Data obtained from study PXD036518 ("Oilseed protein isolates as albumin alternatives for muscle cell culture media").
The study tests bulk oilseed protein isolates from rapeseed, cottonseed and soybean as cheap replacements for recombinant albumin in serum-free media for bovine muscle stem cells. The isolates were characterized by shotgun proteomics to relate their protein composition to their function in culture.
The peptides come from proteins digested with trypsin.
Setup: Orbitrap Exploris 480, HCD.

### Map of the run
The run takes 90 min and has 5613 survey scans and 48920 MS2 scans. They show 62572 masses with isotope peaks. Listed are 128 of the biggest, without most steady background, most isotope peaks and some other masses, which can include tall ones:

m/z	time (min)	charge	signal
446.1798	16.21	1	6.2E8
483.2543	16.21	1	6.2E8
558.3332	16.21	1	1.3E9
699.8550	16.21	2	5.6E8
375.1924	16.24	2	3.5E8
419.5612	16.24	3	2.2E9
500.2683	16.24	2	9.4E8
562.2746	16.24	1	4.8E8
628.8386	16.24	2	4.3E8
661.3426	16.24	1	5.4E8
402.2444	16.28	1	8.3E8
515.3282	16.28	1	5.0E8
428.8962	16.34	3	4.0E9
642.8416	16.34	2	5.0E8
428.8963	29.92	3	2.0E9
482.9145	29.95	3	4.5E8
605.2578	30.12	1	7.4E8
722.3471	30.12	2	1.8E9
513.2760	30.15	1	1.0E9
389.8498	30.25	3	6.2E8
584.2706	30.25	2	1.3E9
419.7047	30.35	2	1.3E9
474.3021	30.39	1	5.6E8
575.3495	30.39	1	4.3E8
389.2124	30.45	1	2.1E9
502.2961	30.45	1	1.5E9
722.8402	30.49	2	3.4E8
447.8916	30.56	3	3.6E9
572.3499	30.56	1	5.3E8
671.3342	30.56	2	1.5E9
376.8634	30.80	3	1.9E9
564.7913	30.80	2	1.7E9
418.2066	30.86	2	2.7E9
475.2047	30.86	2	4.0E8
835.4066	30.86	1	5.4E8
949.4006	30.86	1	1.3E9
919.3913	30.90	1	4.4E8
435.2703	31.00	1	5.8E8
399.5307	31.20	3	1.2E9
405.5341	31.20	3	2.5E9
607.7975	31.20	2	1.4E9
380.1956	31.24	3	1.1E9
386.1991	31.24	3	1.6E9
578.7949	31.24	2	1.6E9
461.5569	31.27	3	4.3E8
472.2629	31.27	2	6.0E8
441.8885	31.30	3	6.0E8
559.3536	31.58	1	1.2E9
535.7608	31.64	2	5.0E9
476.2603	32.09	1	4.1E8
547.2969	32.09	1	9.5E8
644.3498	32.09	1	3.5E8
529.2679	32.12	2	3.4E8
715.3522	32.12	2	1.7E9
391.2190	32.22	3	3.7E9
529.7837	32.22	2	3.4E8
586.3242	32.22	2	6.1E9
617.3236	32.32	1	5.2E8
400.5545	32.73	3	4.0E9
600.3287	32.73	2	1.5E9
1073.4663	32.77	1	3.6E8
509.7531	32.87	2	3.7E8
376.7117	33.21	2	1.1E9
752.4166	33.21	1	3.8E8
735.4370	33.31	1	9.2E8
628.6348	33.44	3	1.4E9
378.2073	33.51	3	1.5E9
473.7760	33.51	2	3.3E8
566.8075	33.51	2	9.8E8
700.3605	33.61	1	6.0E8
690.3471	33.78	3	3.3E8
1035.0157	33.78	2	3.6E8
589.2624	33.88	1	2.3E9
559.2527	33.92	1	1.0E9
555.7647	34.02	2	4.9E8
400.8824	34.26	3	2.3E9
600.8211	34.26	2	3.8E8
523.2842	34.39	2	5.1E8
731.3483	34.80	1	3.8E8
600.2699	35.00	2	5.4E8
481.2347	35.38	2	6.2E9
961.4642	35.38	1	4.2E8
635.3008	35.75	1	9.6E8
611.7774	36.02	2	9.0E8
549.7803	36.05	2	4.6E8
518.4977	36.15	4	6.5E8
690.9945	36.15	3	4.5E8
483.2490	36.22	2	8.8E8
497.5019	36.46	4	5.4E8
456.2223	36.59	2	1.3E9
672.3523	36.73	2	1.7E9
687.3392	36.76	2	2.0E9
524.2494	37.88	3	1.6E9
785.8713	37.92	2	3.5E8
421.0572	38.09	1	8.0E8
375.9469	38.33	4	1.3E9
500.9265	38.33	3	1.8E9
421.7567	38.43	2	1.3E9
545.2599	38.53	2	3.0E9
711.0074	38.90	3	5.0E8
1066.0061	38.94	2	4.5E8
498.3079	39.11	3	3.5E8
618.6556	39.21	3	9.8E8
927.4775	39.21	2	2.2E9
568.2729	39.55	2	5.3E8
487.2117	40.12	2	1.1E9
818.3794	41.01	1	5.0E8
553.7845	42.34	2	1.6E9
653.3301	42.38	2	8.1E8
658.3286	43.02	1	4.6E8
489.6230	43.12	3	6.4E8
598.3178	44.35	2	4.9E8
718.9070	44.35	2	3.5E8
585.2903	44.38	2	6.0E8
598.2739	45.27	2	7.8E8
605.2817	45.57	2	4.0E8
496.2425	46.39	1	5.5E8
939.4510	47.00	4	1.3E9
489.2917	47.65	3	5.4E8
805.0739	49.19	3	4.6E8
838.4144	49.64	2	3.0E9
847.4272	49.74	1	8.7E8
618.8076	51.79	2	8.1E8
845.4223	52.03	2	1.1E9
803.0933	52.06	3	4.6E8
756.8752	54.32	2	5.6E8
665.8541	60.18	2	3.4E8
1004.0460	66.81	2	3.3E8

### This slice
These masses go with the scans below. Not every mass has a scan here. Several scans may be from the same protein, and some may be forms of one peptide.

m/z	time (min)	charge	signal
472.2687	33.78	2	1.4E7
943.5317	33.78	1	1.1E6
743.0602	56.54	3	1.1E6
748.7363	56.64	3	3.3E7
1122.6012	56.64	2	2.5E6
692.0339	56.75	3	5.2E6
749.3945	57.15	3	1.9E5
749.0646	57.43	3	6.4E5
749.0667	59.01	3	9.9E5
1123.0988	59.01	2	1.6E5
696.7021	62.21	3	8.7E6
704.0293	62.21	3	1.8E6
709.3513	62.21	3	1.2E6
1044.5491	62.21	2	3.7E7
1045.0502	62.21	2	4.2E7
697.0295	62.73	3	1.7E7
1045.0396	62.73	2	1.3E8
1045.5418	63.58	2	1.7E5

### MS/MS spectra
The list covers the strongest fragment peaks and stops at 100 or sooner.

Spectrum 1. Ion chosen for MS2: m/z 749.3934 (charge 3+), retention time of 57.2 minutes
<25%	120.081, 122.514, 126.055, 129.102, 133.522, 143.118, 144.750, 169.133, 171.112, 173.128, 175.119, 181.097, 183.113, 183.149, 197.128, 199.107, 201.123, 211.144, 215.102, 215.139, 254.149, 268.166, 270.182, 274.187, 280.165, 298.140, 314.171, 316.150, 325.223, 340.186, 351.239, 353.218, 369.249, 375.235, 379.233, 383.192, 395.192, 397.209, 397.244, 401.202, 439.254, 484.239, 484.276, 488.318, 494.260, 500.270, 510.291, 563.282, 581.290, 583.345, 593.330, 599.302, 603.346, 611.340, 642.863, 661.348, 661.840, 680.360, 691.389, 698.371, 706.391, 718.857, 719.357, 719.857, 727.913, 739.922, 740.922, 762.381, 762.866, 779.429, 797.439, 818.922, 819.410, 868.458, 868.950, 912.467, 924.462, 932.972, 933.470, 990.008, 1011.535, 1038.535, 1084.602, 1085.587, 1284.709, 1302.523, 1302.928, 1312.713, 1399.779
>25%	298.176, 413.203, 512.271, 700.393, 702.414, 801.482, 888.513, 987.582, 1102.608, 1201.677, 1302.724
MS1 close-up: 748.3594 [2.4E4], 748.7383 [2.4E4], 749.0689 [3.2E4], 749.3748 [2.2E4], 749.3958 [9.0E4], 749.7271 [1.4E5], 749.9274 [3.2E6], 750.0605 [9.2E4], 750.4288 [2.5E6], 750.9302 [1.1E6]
Candidate: GLPLEVISN[Deamidated]GYQ[Deamidated]ISLEEARR [85%]
Ions assigned: 143.118 a2 | 171.112 b2 | 175.119 y1 | 268.166 b3 | 510.291 b5 | 661.840 y11++ | 719.357 y12++ | 719.857 y12++ M+1 | 762.866 y13++ | 819.410 y14++ | 868.950 y15++ | 924.462 y16-H2O++ | 933.470 y16++ | 990.008 y17++ | 1038.535 y18++

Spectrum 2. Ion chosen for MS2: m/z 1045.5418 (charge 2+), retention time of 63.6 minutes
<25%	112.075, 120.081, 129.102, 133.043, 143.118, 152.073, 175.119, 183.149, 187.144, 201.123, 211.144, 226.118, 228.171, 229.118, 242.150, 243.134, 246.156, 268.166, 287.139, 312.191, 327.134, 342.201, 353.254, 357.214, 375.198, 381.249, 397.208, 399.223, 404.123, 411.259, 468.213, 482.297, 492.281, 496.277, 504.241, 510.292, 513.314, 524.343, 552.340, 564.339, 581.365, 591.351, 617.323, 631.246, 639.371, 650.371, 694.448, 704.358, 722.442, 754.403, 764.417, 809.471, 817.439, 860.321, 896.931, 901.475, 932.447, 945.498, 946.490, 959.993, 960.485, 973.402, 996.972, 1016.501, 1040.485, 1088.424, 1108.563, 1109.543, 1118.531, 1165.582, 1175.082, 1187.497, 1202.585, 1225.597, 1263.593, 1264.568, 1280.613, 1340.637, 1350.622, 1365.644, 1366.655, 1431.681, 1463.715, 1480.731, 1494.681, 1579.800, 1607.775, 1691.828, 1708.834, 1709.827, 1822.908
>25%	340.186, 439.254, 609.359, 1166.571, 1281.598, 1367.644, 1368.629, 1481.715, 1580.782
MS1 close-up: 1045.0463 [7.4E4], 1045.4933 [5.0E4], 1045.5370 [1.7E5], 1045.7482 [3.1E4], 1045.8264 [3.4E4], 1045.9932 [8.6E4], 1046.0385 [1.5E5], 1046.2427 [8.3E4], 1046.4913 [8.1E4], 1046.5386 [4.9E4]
Compared with scan 1, this peptide measures about 156.09 Da lighter. The peaks in common include scan 1's b3, b5 and y1. Moved by the same mass, divided by the ion's charge: scan 1's y18++ to 960.485 (y17++ here).
Candidate: GLPLEVISN[Deamidated]GYQ[Deamidated]ISLEEAR [99%]
Ions assigned: 143.118 a2 | 175.119 y1 | 183.149 internal LP-CO | 201.123 internal IS | 211.144 internal LP | 229.118 internal EV | 243.134 internal LE | 246.156 y2 | 268.166 b3 | 340.186 internal PLE | 342.201 internal LEV | 353.254 a4 | 375.198 y3 | 381.249 b4 | 439.254 internal PLEV | 482.297 a5 | 492.281 b5-H2O | 504.241 y4 | 510.292 b5 | 552.340 internal PLEVI | 581.365 a6 | 591.351 b6-H2O | 609.359 b6 | 617.323 y5 | 639.371 internal PLEVIS | 694.448 a7 | 704.358 y6 | 722.442 b7 | 809.471 b8 | 817.439 y7 | 946.490 y8 | 960.485 y17++ | 1109.543 y9 | 1166.571 y10 | 1263.593 y11-H2O | 1264.568 y11-NH3 | 1281.598 y11 | 1350.622 y12-H2O | 1368.629 y12 | 1463.715 y13-H2O | 1481.715 y13 | 1580.782 y14 | 1691.828 y15-H2O | 1709.827 y15 | 1822.908 y16

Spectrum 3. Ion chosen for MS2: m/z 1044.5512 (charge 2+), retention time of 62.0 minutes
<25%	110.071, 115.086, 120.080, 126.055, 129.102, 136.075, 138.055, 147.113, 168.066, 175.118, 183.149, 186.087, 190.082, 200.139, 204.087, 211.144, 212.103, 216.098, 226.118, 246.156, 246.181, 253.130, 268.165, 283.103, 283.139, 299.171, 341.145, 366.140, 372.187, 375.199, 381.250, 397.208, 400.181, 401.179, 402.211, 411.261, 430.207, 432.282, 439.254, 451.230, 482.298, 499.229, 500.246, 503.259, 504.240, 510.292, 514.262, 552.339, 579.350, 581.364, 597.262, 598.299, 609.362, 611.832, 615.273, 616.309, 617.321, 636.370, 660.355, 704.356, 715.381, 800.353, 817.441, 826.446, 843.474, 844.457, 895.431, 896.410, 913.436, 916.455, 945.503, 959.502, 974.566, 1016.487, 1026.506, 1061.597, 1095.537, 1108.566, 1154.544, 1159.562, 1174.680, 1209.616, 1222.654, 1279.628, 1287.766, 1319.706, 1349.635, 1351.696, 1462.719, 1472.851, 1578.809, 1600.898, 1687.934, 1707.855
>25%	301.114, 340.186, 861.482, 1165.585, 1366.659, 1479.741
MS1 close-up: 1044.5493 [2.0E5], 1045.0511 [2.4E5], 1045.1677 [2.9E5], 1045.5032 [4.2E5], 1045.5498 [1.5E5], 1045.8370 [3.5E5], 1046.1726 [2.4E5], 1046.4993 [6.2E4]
Compared with scan 2, the neutral mass is about 1.98 Da lighter. Recurring here: scan 2's b6, y1, y2, y3, y4, y5, y6 and y7. Shifted by that mass: scan 2's y11 to 1279.628, y12 to 1366.659, y13 to 1479.741, y14 to 1578.809, y15 to 1707.855.
Candidate: GLPLEVISNGYQISLEEAR [99%]
Ions assigned: 136.075 Y immonium | 175.118 y1 | 246.156 y2 | 268.165 b3 | 340.186 internal PLE | 372.187 internal ISNG | 375.199 y3 | 381.250 b4 | 439.254 internal PLEV | 482.298 a5 | 504.240 y4 | 510.292 b5 | 552.339 internal PLEVI | 581.364 a6 | 609.362 b6 | 617.321 y5 | 704.356 y6 | 817.441 y7 | 945.503 y8 | 959.502 y17++ | 1108.566 y9 | 1165.585 y10 | 1279.628 y11 | 1349.635 y12-NH3 | 1366.659 y12 | 1462.719 y13-NH3 | 1479.741 y13 | 1578.809 y14 | 1707.855 y15

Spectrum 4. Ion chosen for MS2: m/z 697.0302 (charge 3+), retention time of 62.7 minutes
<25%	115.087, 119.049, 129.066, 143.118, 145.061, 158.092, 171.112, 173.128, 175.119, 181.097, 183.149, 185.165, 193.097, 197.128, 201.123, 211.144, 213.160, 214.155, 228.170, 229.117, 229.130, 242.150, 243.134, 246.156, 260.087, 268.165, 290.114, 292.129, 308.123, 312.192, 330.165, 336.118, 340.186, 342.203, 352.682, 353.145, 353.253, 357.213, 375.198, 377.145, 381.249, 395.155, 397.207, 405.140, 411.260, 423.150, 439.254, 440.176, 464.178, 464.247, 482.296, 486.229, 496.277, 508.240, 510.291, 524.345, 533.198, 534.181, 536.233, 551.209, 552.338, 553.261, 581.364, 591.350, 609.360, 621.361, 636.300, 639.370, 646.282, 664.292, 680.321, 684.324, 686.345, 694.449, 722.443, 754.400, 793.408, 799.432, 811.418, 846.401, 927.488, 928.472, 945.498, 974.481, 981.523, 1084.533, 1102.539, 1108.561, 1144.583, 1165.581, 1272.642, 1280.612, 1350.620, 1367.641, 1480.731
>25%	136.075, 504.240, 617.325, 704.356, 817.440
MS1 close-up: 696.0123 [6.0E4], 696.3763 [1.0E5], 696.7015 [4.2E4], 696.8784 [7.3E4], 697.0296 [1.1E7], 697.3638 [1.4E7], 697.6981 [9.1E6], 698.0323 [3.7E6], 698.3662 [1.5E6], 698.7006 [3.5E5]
Against scan 2, this peptide measures about 1.00 Da lighter. Recurring here: that scan's b7, y1, y2, y3, y4, y5, y6 and y7. Shifted by that mass: scan 2's y8 to 945.498, y9 to 1108.561, y10 to 1165.581, y11 to 1280.612, y12 to 1367.641.
Candidate: GLPLEVISN[Deamidated]GYQISLEEAR [99%]
Ions assigned: 136.075 Y immonium | 143.118 a2 | 158.092 y1-NH3 | 171.112 b2 | 173.128 internal IS-CO | 175.119 y1 | 183.149 internal LP-CO | 185.165 internal VI-CO | 201.123 internal IS | 211.144 internal LP | 213.160 internal VI | 214.155 internal QI-CO | 229.117 internal EV | 229.130 y2-NH3 | 242.150 internal QI | 243.134 internal LE | 246.156 y2 | 260.087 internal SN[Deamidated]G | 268.165 b3 | 292.129 internal YQ | 330.165 internal SLE | 336.118 internal N[Deamidated]GY | 340.186 internal PLE | 342.203 internal LEV | 352.682 y6++ | 353.253 a4 | 375.198 y3 | 381.249 b4 | 423.150 internal SN[Deamidated]GY | 439.254 internal PLEV | 464.178 internal N[Deamidated]GYQ | 464.247 y8-H2O++ | 482.296 a5 | 486.229 y4-H2O | 504.240 y4 | 510.291 b5 | 552.338 internal PLEVI | 581.364 a6 | 591.350 b6-H2O | 609.360 b6 | 617.325 y5 | 639.370 internal PLEVIS | 684.324 y12++ | 686.345 y6-H2O | 694.449 a7 | 704.356 y6 | 722.443 b7 | 799.432 y7-H2O | 817.440 y7 | 846.401 y15-NH3++ | 927.488 y8-H2O | 928.472 y8-NH3 | 945.498 y8 | 981.523 b10 | 1108.561 y9 | 1144.583 b11 | 1165.581 y10 | 1272.642 b12 | 1280.612 y11 | 1350.620 y12-NH3 | 1367.641 y12 | 1480.731 y13

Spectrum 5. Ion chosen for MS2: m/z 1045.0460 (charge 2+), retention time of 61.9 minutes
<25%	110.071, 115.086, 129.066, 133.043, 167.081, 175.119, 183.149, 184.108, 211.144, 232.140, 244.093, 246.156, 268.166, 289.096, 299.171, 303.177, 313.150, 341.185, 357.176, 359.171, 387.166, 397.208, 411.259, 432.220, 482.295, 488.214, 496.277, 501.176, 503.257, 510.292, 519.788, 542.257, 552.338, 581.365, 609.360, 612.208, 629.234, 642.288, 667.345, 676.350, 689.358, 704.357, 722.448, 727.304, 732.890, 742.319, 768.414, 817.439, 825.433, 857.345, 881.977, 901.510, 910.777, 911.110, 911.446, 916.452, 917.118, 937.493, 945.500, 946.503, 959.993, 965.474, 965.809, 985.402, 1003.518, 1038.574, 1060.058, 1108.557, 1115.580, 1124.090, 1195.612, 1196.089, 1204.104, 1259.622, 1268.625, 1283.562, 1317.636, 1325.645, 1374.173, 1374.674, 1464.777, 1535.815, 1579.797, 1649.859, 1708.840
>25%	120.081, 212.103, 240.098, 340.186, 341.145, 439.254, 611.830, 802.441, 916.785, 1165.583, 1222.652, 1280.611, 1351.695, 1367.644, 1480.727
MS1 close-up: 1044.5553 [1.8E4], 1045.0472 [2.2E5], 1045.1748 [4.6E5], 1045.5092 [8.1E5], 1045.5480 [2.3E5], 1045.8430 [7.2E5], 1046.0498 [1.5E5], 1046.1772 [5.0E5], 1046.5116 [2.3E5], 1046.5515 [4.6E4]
Same neutral mass as scan 4, at another charge. The peaks in common include that scan's y6, y7, y8, y9, y10, y11, y12 and y13.
Candidate: GLPLEVISN[Deamidated]GYQISLEEAR [99%]
Ions assigned: 175.119 y1 | 246.156 y2 | 268.166 b3 | 340.186 internal PLE | 439.254 internal PLEV | 482.295 a5 | 510.292 b5 | 552.338 internal PLEVI | 581.365 a6 | 609.360 b6 | 704.357 y6 | 722.448 b7 | 817.439 y7 | 945.500 y8 | 959.993 y17++ | 1108.557 y9 | 1165.583 y10 | 1280.611 y11 | 1367.644 y12 | 1480.727 y13 | 1579.797 y14 | 1708.840 y15

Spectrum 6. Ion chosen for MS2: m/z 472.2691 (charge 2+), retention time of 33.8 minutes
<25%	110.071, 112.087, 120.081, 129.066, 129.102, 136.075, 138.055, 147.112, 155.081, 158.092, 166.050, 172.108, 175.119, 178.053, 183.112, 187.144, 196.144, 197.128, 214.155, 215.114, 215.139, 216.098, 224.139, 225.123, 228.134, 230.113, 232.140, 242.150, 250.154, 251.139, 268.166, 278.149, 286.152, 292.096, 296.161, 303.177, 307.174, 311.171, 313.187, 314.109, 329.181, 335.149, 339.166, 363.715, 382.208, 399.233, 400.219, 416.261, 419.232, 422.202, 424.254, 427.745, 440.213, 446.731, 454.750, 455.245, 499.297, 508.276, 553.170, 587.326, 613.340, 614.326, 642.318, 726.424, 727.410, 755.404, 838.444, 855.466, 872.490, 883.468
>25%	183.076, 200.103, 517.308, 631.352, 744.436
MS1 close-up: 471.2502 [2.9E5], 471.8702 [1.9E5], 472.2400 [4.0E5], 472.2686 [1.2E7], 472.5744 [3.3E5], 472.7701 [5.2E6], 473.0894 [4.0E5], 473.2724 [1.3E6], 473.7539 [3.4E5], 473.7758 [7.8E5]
Candidate: AQINTLAGR [99%]
Ions assigned: 112.087 R-NH3 immonium | 129.066 internal AG | 158.092 y1-NH3 | 172.108 a2 | 175.119 y1 | 183.076 b2-NH3 | 187.144 internal TL-CO | 197.128 internal TL-H2O | 200.103 b2 | 214.155 internal QI-CO | 215.114 y2-NH3 | 215.139 internal TL | 216.098 internal NT | 228.134 internal IN | 232.140 y2 | 242.150 internal QI | 250.154 y5-H2O++ | 286.152 y3-NH3 | 296.161 b3-NH3 | 303.177 y3 | 307.174 y6-H2O++ | 311.171 internal INT-H2O | 313.187 b3 | 329.181 internal INT | 363.715 y7-H2O++ | 399.233 y4-NH3 | 400.219 internal NTLA | 416.261 y4 | 427.745 y8-H2O++ | 499.297 y5-H2O | 517.308 y5 | 613.340 y6-H2O | 614.326 y6-NH3 | 631.352 y6 | 726.424 y7-H2O | 727.410 y7-NH3 | 744.436 y7 | 855.466 y8-NH3 | 872.490 y8

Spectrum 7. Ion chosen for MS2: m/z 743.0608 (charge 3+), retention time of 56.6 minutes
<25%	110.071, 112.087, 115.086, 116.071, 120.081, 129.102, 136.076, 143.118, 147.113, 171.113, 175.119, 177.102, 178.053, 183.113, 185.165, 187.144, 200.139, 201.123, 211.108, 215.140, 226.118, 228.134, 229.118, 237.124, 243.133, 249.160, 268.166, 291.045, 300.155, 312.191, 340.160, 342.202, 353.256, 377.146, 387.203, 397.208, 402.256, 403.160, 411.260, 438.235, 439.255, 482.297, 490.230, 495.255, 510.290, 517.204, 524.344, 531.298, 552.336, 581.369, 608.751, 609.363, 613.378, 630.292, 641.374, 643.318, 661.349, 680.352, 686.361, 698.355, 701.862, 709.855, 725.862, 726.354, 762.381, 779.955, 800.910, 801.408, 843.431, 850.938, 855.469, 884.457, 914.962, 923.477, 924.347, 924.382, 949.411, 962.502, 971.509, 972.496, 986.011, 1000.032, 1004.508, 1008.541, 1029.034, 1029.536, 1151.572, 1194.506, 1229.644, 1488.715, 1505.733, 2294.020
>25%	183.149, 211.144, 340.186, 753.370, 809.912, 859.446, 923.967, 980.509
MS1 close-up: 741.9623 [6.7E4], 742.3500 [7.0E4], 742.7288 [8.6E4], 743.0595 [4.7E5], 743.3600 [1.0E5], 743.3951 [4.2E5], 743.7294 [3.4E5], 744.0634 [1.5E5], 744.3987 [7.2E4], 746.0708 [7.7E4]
Against scan 1, the neutral mass is about 19.00 Da lighter. Recurring here: that scan's b2, b3, b5 and y1. Shifted by that mass, divided by the ion's charge: that scan's y12++ to 709.855, y13++ to 753.370, y14++ to 809.912, y15++ to 859.446, y16++ to 923.967.
Candidate: GLPLEVISN[Ammonia-loss]GYQISLEEARR [70%]
Ions assigned: 112.087 R-NH3 immonium | 136.076 Y immonium | 143.118 a2 | 171.113 b2 | 175.119 y1 | 183.113 internal IS-H2O | 183.149 internal LP-CO | 201.123 internal IS | 211.108 internal EV-H2O | 211.144 internal LP | 215.140 internal LE-CO | 229.118 internal EV | 243.133 internal LE | 268.166 b3 | 340.186 internal PLE | 342.202 internal LEV | 397.208 internal VISN[Ammonia-loss] | 402.256 y3 | 439.255 internal PLEV | 482.297 a5 | 510.290 b5 | 531.298 y4 | 552.336 internal PLEVI | 581.369 a6 | 609.363 b6 | 643.318 y5-NH3 | 661.349 y11++ | 686.361 y18+++ | 709.855 y12++ | 753.370 y13++ | 800.910 y14-H2O++ | 809.912 y14++ | 843.431 y7-NH3 | 850.938 y15-NH3++ | 859.446 y15++ | 914.962 y16-H2O++ | 923.967 y16++ | 971.509 y17-H2O++ | 980.509 y17++ | 1029.034 y18++ | 1029.536 y18++ M+1 | 1488.715 y13-NH3 | 1505.733 y13

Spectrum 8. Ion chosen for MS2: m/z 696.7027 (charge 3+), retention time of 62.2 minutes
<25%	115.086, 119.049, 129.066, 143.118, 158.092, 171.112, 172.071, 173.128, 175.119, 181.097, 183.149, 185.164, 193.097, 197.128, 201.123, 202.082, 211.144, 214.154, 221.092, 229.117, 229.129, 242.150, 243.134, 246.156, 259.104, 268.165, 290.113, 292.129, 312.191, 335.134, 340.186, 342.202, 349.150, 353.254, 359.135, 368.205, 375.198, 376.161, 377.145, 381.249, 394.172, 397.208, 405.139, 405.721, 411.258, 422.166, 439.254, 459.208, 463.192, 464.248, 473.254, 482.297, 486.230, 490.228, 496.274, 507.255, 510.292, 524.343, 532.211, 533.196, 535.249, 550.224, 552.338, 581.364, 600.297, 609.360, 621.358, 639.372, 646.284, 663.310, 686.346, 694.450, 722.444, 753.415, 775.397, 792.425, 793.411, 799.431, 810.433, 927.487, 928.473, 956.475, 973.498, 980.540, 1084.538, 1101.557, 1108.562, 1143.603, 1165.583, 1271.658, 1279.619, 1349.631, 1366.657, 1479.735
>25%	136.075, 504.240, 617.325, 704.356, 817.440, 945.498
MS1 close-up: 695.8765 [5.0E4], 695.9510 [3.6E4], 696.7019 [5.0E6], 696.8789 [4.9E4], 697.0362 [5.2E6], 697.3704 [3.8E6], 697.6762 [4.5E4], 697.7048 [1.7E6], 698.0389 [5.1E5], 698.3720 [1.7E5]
Same neutral mass as scan 3, at another charge and at about the same time. The peaks in common include that scan's y6, y7, y8, y9, y10, y11, y12 and y13.
Candidate: GLPLEVISNGYQISLEEAR [99%]
Ions assigned: 136.075 Y immonium | 143.118 a2 | 158.092 y1-NH3 | 171.112 b2 | 172.071 internal NG | 173.128 internal IS-CO | 175.119 y1 | 183.149 internal LP-CO | 193.097 internal GY-CO | 201.123 internal IS | 202.082 internal SN | 211.144 internal LP | 214.154 internal QI-CO | 221.092 internal GY | 229.117 internal EV | 229.129 y2-NH3 | 242.150 internal QI | 243.134 internal LE | 246.156 y2 | 259.104 internal SNG | 268.165 b3 | 292.129 internal YQ | 335.134 internal NGY | 340.186 internal PLE | 342.202 internal LEV | 349.150 internal GYQ | 353.254 a4 | 375.198 y3 | 381.249 b4 | 422.166 internal SNGY | 439.254 internal PLEV | 459.208 internal SLEE | 463.192 internal NGYQ | 464.248 y8-H2O++ | 473.254 y8++ | 482.297 a5 | 486.230 y4-H2O | 504.240 y4 | 510.292 b5 | 552.338 internal PLEVI | 581.364 a6 | 600.297 y5-NH3 | 609.360 b6 | 617.325 y5 | 639.372 internal PLEVIS | 686.346 y6-H2O | 694.450 a7 | 704.356 y6 | 722.444 b7 | 799.431 y7-H2O | 817.440 y7 | 927.487 y8-H2O | 928.473 y8-NH3 | 945.498 y8 | 980.540 b10 | 1108.562 y9 | 1143.603 b11 | 1165.583 y10 | 1271.658 b12 | 1279.619 y11 | 1349.631 y12-NH3 | 1366.657 y12 | 1479.735 y13

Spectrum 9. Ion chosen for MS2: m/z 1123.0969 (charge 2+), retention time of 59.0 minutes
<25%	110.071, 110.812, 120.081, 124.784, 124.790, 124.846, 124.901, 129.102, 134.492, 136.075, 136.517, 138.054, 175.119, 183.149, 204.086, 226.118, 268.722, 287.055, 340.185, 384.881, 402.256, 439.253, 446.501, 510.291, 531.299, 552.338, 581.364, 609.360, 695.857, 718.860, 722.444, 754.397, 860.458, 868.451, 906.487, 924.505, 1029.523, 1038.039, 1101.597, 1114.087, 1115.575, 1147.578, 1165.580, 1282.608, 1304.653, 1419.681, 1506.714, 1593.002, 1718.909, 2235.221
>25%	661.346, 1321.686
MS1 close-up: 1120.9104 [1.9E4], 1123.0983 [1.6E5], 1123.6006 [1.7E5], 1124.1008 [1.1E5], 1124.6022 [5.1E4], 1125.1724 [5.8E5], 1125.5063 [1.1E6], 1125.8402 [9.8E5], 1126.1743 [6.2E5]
Against scan 1, this peptide measures about 0.98 Da lighter. The peaks in common include that scan's b5 and y1. Moved by the same mass, divided by the ion's charge: scan 1's y11++ to 661.346, y12++ to 718.860, y15++ to 868.451, y18++ to 1038.039.
Candidate: GLPLEVISN[Deamidated]GYQISLEEARR [99%]
Ions assigned: 136.075 Y immonium | 175.119 y1 | 340.185 internal PLE | 402.256 y3 | 439.253 internal PLEV | 510.291 b5 | 531.299 y4 | 552.338 internal PLEVI | 581.364 a6 | 609.360 b6 | 661.346 y11++ | 718.860 y12++ | 722.444 b7 | 860.458 y7 | 868.451 y15++ | 906.487 b9-H2O | 924.505 b9 | 1029.523 y18-NH3++ | 1038.039 y18++ | 1101.597 y9 | 1114.087 p-H2O++ | 1304.653 y11-NH3 | 1321.686 y11 | 1419.681 y12-NH3 | 1506.714 y13-NH3

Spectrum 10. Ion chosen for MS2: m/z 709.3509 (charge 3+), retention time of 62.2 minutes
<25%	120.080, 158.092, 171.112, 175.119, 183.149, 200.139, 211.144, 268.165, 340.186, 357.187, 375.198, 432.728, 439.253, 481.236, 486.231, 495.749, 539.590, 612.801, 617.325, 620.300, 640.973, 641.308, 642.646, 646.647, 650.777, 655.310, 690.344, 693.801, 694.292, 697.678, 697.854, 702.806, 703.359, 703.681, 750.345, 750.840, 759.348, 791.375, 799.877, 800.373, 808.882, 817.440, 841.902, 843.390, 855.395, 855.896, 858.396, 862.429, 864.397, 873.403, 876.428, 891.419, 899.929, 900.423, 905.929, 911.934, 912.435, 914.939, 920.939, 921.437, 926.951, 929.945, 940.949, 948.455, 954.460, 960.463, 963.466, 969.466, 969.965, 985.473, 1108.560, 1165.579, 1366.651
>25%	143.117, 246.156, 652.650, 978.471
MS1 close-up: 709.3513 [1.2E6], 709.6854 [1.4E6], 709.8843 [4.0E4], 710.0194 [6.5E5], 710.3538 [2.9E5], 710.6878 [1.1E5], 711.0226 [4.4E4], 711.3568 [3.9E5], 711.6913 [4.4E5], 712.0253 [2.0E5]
Candidate: not identified

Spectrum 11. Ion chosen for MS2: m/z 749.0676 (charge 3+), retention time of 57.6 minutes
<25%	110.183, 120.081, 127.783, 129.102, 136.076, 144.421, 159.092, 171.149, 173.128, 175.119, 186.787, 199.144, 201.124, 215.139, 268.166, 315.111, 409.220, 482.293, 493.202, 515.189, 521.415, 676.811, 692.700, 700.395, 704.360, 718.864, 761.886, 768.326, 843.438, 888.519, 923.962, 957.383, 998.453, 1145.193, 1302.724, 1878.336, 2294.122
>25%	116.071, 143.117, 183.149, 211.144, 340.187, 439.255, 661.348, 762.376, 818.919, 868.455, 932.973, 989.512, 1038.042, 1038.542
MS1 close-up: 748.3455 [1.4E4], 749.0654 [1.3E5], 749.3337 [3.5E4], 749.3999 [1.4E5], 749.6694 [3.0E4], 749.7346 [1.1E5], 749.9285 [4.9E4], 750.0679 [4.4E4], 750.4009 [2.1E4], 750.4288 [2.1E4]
Same neutral mass as scan 9, in a different charge state. Shared peaks include that scan's y1, y11++, y12++, y15++ and y18++.
Candidate: GLPLEVISN[Deamidated]GYQISLEEARR [90%]
Ions assigned: 136.076 Y immonium | 143.117 a2 | 173.128 internal IS-CO | 175.119 y1 | 183.149 internal LP-CO | 201.124 internal IS | 211.144 internal LP | 268.166 b3 | 340.187 internal PLE | 439.255 internal PLEV | 661.348 y11++ | 718.864 y12++ | 762.376 y13++ | 818.919 y14++ | 843.438 y7-NH3 | 868.455 y15++ | 923.962 y16-H2O++ | 932.973 y16++ | 989.512 y17++ | 1038.042 y18++ | 1038.542 y18++ M+1

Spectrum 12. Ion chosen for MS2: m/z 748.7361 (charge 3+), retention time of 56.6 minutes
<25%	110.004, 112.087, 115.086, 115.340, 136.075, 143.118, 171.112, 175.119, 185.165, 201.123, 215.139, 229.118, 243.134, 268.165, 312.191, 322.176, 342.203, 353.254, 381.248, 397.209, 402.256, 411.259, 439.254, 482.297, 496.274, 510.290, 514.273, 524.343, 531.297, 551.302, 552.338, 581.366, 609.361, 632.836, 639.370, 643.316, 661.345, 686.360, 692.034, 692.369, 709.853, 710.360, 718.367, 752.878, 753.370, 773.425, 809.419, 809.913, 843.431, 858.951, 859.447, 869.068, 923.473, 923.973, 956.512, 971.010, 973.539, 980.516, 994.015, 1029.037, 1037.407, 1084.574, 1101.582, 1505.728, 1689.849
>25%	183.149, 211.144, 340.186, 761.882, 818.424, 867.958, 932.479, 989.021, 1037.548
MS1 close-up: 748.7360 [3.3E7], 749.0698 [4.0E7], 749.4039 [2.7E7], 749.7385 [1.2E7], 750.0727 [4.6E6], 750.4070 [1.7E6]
Compared with scan 9, the neutral mass is about 0.99 Da lighter. The peaks in common include that scan's b5, b6, y1, y3, y4 and y11++. Shifted by that mass, divided by the ion's charge: scan 9's y12++ to 718.367, y15++ to 867.958, y18++ to 1037.548.
Candidate: GLPLEVISNGYQISLEEARR [99%]
Ions assigned: 112.087 R-NH3 immonium | 136.075 Y immonium | 143.118 a2 | 171.112 b2 | 175.119 y1 | 183.149 internal LP-CO | 201.123 internal IS | 211.144 internal LP | 215.139 internal LE-CO | 229.118 internal EV | 243.134 internal LE | 268.165 b3 | 322.176 internal PLE-H2O | 340.186 internal PLE | 342.203 internal LEV | 353.254 a4 | 381.248 b4 | 402.256 y3 | 439.254 internal PLEV | 482.297 a5 | 510.290 b5 | 514.273 y4-NH3 | 531.297 y4 | 551.302 y9++ | 552.338 internal PLEVI | 581.366 a6 | 609.361 b6 | 632.836 y10++ | 639.370 internal PLEVIS | 643.316 y5-NH3 | 661.345 y11++ | 692.034 y18+++ | 692.369 y18+++ M+1 | 709.853 y12-NH3++ | 710.360 y12-NH3++ M+1 | 718.367 y12++ | 752.878 y13-H2O++ | 753.370 y13-NH3++ | 761.882 y13++ | 773.425 y6 | 809.419 y14-H2O++ | 809.913 y14-NH3++ | 818.424 y14++ | 843.431 y7-NH3 | 858.951 y15-H2O++ | 859.447 y15-NH3++ | 867.958 y15++ | 923.473 y16-H2O++ | 923.973 y16-NH3++ | 932.479 y16++ | 956.512 y8-NH3 | 973.539 y8 | 980.516 y17-NH3++ | 989.021 y17++ | 1029.037 y18-NH3++ | 1037.548 y18++ | 1084.574 y9-NH3 | 1505.728 y13-NH3

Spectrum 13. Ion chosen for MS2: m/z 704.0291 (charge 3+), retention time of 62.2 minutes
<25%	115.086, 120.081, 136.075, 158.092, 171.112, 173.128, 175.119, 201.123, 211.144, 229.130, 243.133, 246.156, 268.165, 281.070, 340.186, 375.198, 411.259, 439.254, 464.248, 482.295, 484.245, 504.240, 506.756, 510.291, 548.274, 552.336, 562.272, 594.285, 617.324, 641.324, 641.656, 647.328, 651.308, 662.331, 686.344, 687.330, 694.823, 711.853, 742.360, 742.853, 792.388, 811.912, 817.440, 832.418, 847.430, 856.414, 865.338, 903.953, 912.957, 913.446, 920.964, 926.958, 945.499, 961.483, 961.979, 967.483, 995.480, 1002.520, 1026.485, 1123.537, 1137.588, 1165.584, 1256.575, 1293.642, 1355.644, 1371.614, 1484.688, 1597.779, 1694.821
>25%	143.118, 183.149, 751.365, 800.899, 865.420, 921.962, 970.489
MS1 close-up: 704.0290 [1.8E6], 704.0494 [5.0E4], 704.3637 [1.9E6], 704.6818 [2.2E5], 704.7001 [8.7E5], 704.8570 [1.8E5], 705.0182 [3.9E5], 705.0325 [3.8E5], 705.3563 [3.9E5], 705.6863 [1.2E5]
Candidate: no reliable match

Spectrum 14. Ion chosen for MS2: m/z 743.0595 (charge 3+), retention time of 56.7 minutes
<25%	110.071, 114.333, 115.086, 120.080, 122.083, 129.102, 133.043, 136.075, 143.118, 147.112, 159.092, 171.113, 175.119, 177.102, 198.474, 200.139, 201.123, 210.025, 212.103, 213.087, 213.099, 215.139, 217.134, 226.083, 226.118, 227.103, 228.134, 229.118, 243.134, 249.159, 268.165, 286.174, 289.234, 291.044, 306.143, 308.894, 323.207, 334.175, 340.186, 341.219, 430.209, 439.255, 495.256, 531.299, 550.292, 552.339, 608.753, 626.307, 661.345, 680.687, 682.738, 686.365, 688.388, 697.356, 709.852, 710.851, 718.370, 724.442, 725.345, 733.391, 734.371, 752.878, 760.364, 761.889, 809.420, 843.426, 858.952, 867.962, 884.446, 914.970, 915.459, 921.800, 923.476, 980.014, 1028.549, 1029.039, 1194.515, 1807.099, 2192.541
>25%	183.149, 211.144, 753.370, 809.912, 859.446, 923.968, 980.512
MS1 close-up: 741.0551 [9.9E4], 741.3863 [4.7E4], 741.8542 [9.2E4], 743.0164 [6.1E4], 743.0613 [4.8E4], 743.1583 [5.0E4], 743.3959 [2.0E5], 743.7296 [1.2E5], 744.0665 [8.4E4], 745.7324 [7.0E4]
Candidate: no peptide assigned

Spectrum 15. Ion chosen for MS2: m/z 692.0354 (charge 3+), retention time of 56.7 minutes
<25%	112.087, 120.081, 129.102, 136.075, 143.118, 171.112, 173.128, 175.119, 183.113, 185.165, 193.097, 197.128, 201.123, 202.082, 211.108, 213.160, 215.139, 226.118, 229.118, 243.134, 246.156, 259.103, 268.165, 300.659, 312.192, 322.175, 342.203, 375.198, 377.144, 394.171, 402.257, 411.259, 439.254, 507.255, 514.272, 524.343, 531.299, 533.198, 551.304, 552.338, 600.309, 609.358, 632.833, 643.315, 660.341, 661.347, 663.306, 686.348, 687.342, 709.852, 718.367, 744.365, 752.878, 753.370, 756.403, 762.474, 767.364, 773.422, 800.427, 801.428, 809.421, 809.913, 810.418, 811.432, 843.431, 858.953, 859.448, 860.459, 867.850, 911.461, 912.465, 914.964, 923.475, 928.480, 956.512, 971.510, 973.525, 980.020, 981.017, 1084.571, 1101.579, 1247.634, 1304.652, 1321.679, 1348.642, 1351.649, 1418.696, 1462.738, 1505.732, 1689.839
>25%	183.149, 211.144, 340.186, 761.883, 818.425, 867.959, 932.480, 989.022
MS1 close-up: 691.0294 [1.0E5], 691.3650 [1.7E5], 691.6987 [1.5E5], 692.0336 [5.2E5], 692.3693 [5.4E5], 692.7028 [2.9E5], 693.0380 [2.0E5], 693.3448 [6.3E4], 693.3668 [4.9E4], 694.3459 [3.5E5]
Against scan 12, this peptide measures about 170.10 Da lighter. The peaks in common include scan 12's y10++, y11++, y12++, y13++, y14++, y15++, y16++ and y17++. Shifted by that mass: that scan's b4 to 211.144 (b2 here), b5 to 340.186 (b3 here), b6 to 439.254 (b4 here).
Candidate: PLEVISNGYQISLEEARR [99%]
Ions assigned: 112.087 R-NH3 immonium | 136.075 Y immonium | 173.128 internal IS-CO | 175.119 y1 | 183.113 internal IS-H2O | 183.149 a2 | 185.165 internal VI-CO | 201.123 internal IS | 202.082 internal SN | 211.108 internal EV-H2O | 211.144 b2 | 213.160 internal VI | 215.139 internal LE-CO | 229.118 internal EV | 243.134 internal LE | 259.103 internal SNG | 312.192 a3 | 322.175 b3-H2O | 340.186 b3 | 342.203 internal LEV | 402.257 y3 | 411.259 a4 | 439.254 b4 | 514.272 y4-NH3 | 524.343 a5 | 531.299 y4 | 551.304 y9++ | 552.338 b5 | 632.833 y10++ | 643.315 y5-NH3 | 660.341 y5 | 661.347 y11++ | 709.852 y12-NH3++ | 718.367 y12++ | 752.878 y13-H2O++ | 753.370 y13-NH3++ | 756.403 y6-NH3 | 761.883 y13++ | 773.422 y6 | 809.421 y14-H2O++ | 809.913 y14-NH3++ | 810.418 y14-NH3++ M+1 | 818.425 y14++ | 843.431 y7-NH3 | 858.953 y15-H2O++ | 859.448 y15-NH3++ | 860.459 y7 | 867.959 y15++ | 923.475 y16-H2O++ | 932.480 y16++ | 956.512 y8-NH3 | 980.020 y17-H2O++ | 989.022 y17++ | 1084.571 y9-NH3 | 1247.634 y10-NH3 | 1304.652 y11-NH3 | 1321.679 y11 | 1418.696 y12-NH3 | 1505.732 y13-NH3

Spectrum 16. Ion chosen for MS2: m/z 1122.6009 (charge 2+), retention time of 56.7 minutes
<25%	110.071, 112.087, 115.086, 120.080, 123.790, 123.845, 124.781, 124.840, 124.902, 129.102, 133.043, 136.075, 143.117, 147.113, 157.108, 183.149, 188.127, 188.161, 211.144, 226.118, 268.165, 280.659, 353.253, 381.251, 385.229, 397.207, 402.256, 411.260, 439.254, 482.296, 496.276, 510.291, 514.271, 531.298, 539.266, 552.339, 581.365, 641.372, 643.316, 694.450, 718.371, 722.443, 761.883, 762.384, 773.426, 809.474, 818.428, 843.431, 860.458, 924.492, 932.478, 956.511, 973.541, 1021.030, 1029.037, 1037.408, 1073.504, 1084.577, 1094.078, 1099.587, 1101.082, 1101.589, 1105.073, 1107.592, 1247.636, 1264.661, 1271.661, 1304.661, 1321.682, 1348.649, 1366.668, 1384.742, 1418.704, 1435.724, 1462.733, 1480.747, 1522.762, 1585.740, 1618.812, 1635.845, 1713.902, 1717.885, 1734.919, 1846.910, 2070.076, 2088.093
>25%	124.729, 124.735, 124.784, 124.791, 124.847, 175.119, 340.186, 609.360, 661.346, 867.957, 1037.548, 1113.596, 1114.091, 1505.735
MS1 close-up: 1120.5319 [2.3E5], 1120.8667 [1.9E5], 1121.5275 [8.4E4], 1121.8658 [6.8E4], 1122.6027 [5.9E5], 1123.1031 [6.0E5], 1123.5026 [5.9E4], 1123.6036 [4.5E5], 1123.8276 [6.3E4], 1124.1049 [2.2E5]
The same neutral mass as scan 12, at another charge and at about the same time. Shared peaks include that scan's y8, y11++, y12++, y13++, y14++, y15++, y16++ and y18++.
Candidate: GLPLEVISNGYQISLEEARR [99%]
Ions assigned: 112.087 R-NH3 immonium | 136.075 Y immonium | 143.117 a2 | 157.108 y1-H2O | 175.119 y1 | 183.149 internal LP-CO | 211.144 internal LP | 268.165 b3 | 340.186 internal PLE | 353.253 a4 | 381.251 b4 | 385.229 y3-NH3 | 402.256 y3 | 439.254 internal PLEV | 482.296 a5 | 510.291 b5 | 514.271 y4-NH3 | 531.298 y4 | 552.339 internal PLEVI | 581.365 a6 | 609.360 b6 | 643.316 y5-NH3 | 661.346 y11++ | 694.450 a7 | 718.371 y12++ | 722.443 b7 | 761.883 y13++ | 762.384 y13++ M+1 | 773.426 y6 | 809.474 b8 | 818.428 y14++ | 843.431 y7-NH3 | 860.458 y7 | 867.957 y15++ | 932.478 y16++ | 956.511 y8-NH3 | 973.541 y8 | 1029.037 y18-NH3++ | 1037.548 y18++ | 1084.577 y9-NH3 | 1101.589 y9 | 1113.596 p-H2O++ | 1114.091 p-NH3++ | 1247.636 y10-NH3 | 1264.661 y10 | 1271.661 b12 | 1304.661 y11-NH3 | 1321.682 y11 | 1384.742 b13 | 1418.704 y12-NH3 | 1435.724 y12 | 1505.735 y13-NH3 | 1522.762 y13 | 1618.812 y14-NH3 | 1635.845 y14 | 1713.902 b16 | 1717.885 y15-NH3 | 1734.919 y15 | 1846.910 y16-NH3 | 2070.076 b19

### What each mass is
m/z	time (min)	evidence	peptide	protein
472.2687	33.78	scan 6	AQINTLAGR	CRUA (or a close relative)
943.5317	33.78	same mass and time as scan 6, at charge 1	AQINTLAGR	CRUA (or a close relative)
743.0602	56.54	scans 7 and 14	GLPLEVISN[Ammonia-loss]GYQISLEEARR (uncertain)	CRUA (or a close relative), if the peptide is right
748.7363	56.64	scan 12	GLPLEVISNGYQISLEEARR	CRUA (or a close relative)
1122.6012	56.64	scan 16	GLPLEVISNGYQISLEEARR	CRUA (or a close relative)
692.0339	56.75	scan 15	PLEVISNGYQISLEEARR	CRUA (or a close relative)
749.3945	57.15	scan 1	GLPLEVISN[Deamidated]GYQ[Deamidated]ISLEEARR	CRUA (or a close relative)
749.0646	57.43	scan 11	GLPLEVISN[Deamidated]GYQISLEEARR	CRUA (or a close relative)
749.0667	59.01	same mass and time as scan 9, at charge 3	GLPLEVISN[Deamidated]GYQISLEEARR	CRUA (or a close relative)
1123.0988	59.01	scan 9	GLPLEVISN[Deamidated]GYQISLEEARR	CRUA (or a close relative)
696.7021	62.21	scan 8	GLPLEVISNGYQISLEEAR	CRUA (or a close relative)
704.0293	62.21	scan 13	no label	-
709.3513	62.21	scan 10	no label	-
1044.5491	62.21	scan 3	GLPLEVISNGYQISLEEAR	CRUA (or a close relative)
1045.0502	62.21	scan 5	GLPLEVISN[Deamidated]GYQISLEEAR	CRUA (or a close relative)
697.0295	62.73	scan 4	GLPLEVISN[Deamidated]GYQISLEEAR	CRUA (or a close relative)
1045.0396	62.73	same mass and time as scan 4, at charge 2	GLPLEVISN[Deamidated]GYQISLEEAR	CRUA (or a close relative)
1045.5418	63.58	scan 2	GLPLEVISN[Deamidated]GYQ[Deamidated]ISLEEAR	CRUA (or a close relative)

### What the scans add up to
- Scans 1, 2, 3, 4, 5, 6, 8, 9, 11, 12, 15 and 16: 4 peptides of Cruciferin (CRUA, P11090). These scans cover residues 428-436 and 442-461 of its 488 residues. Each could also come from a close relative. Scan 7 may belong here too.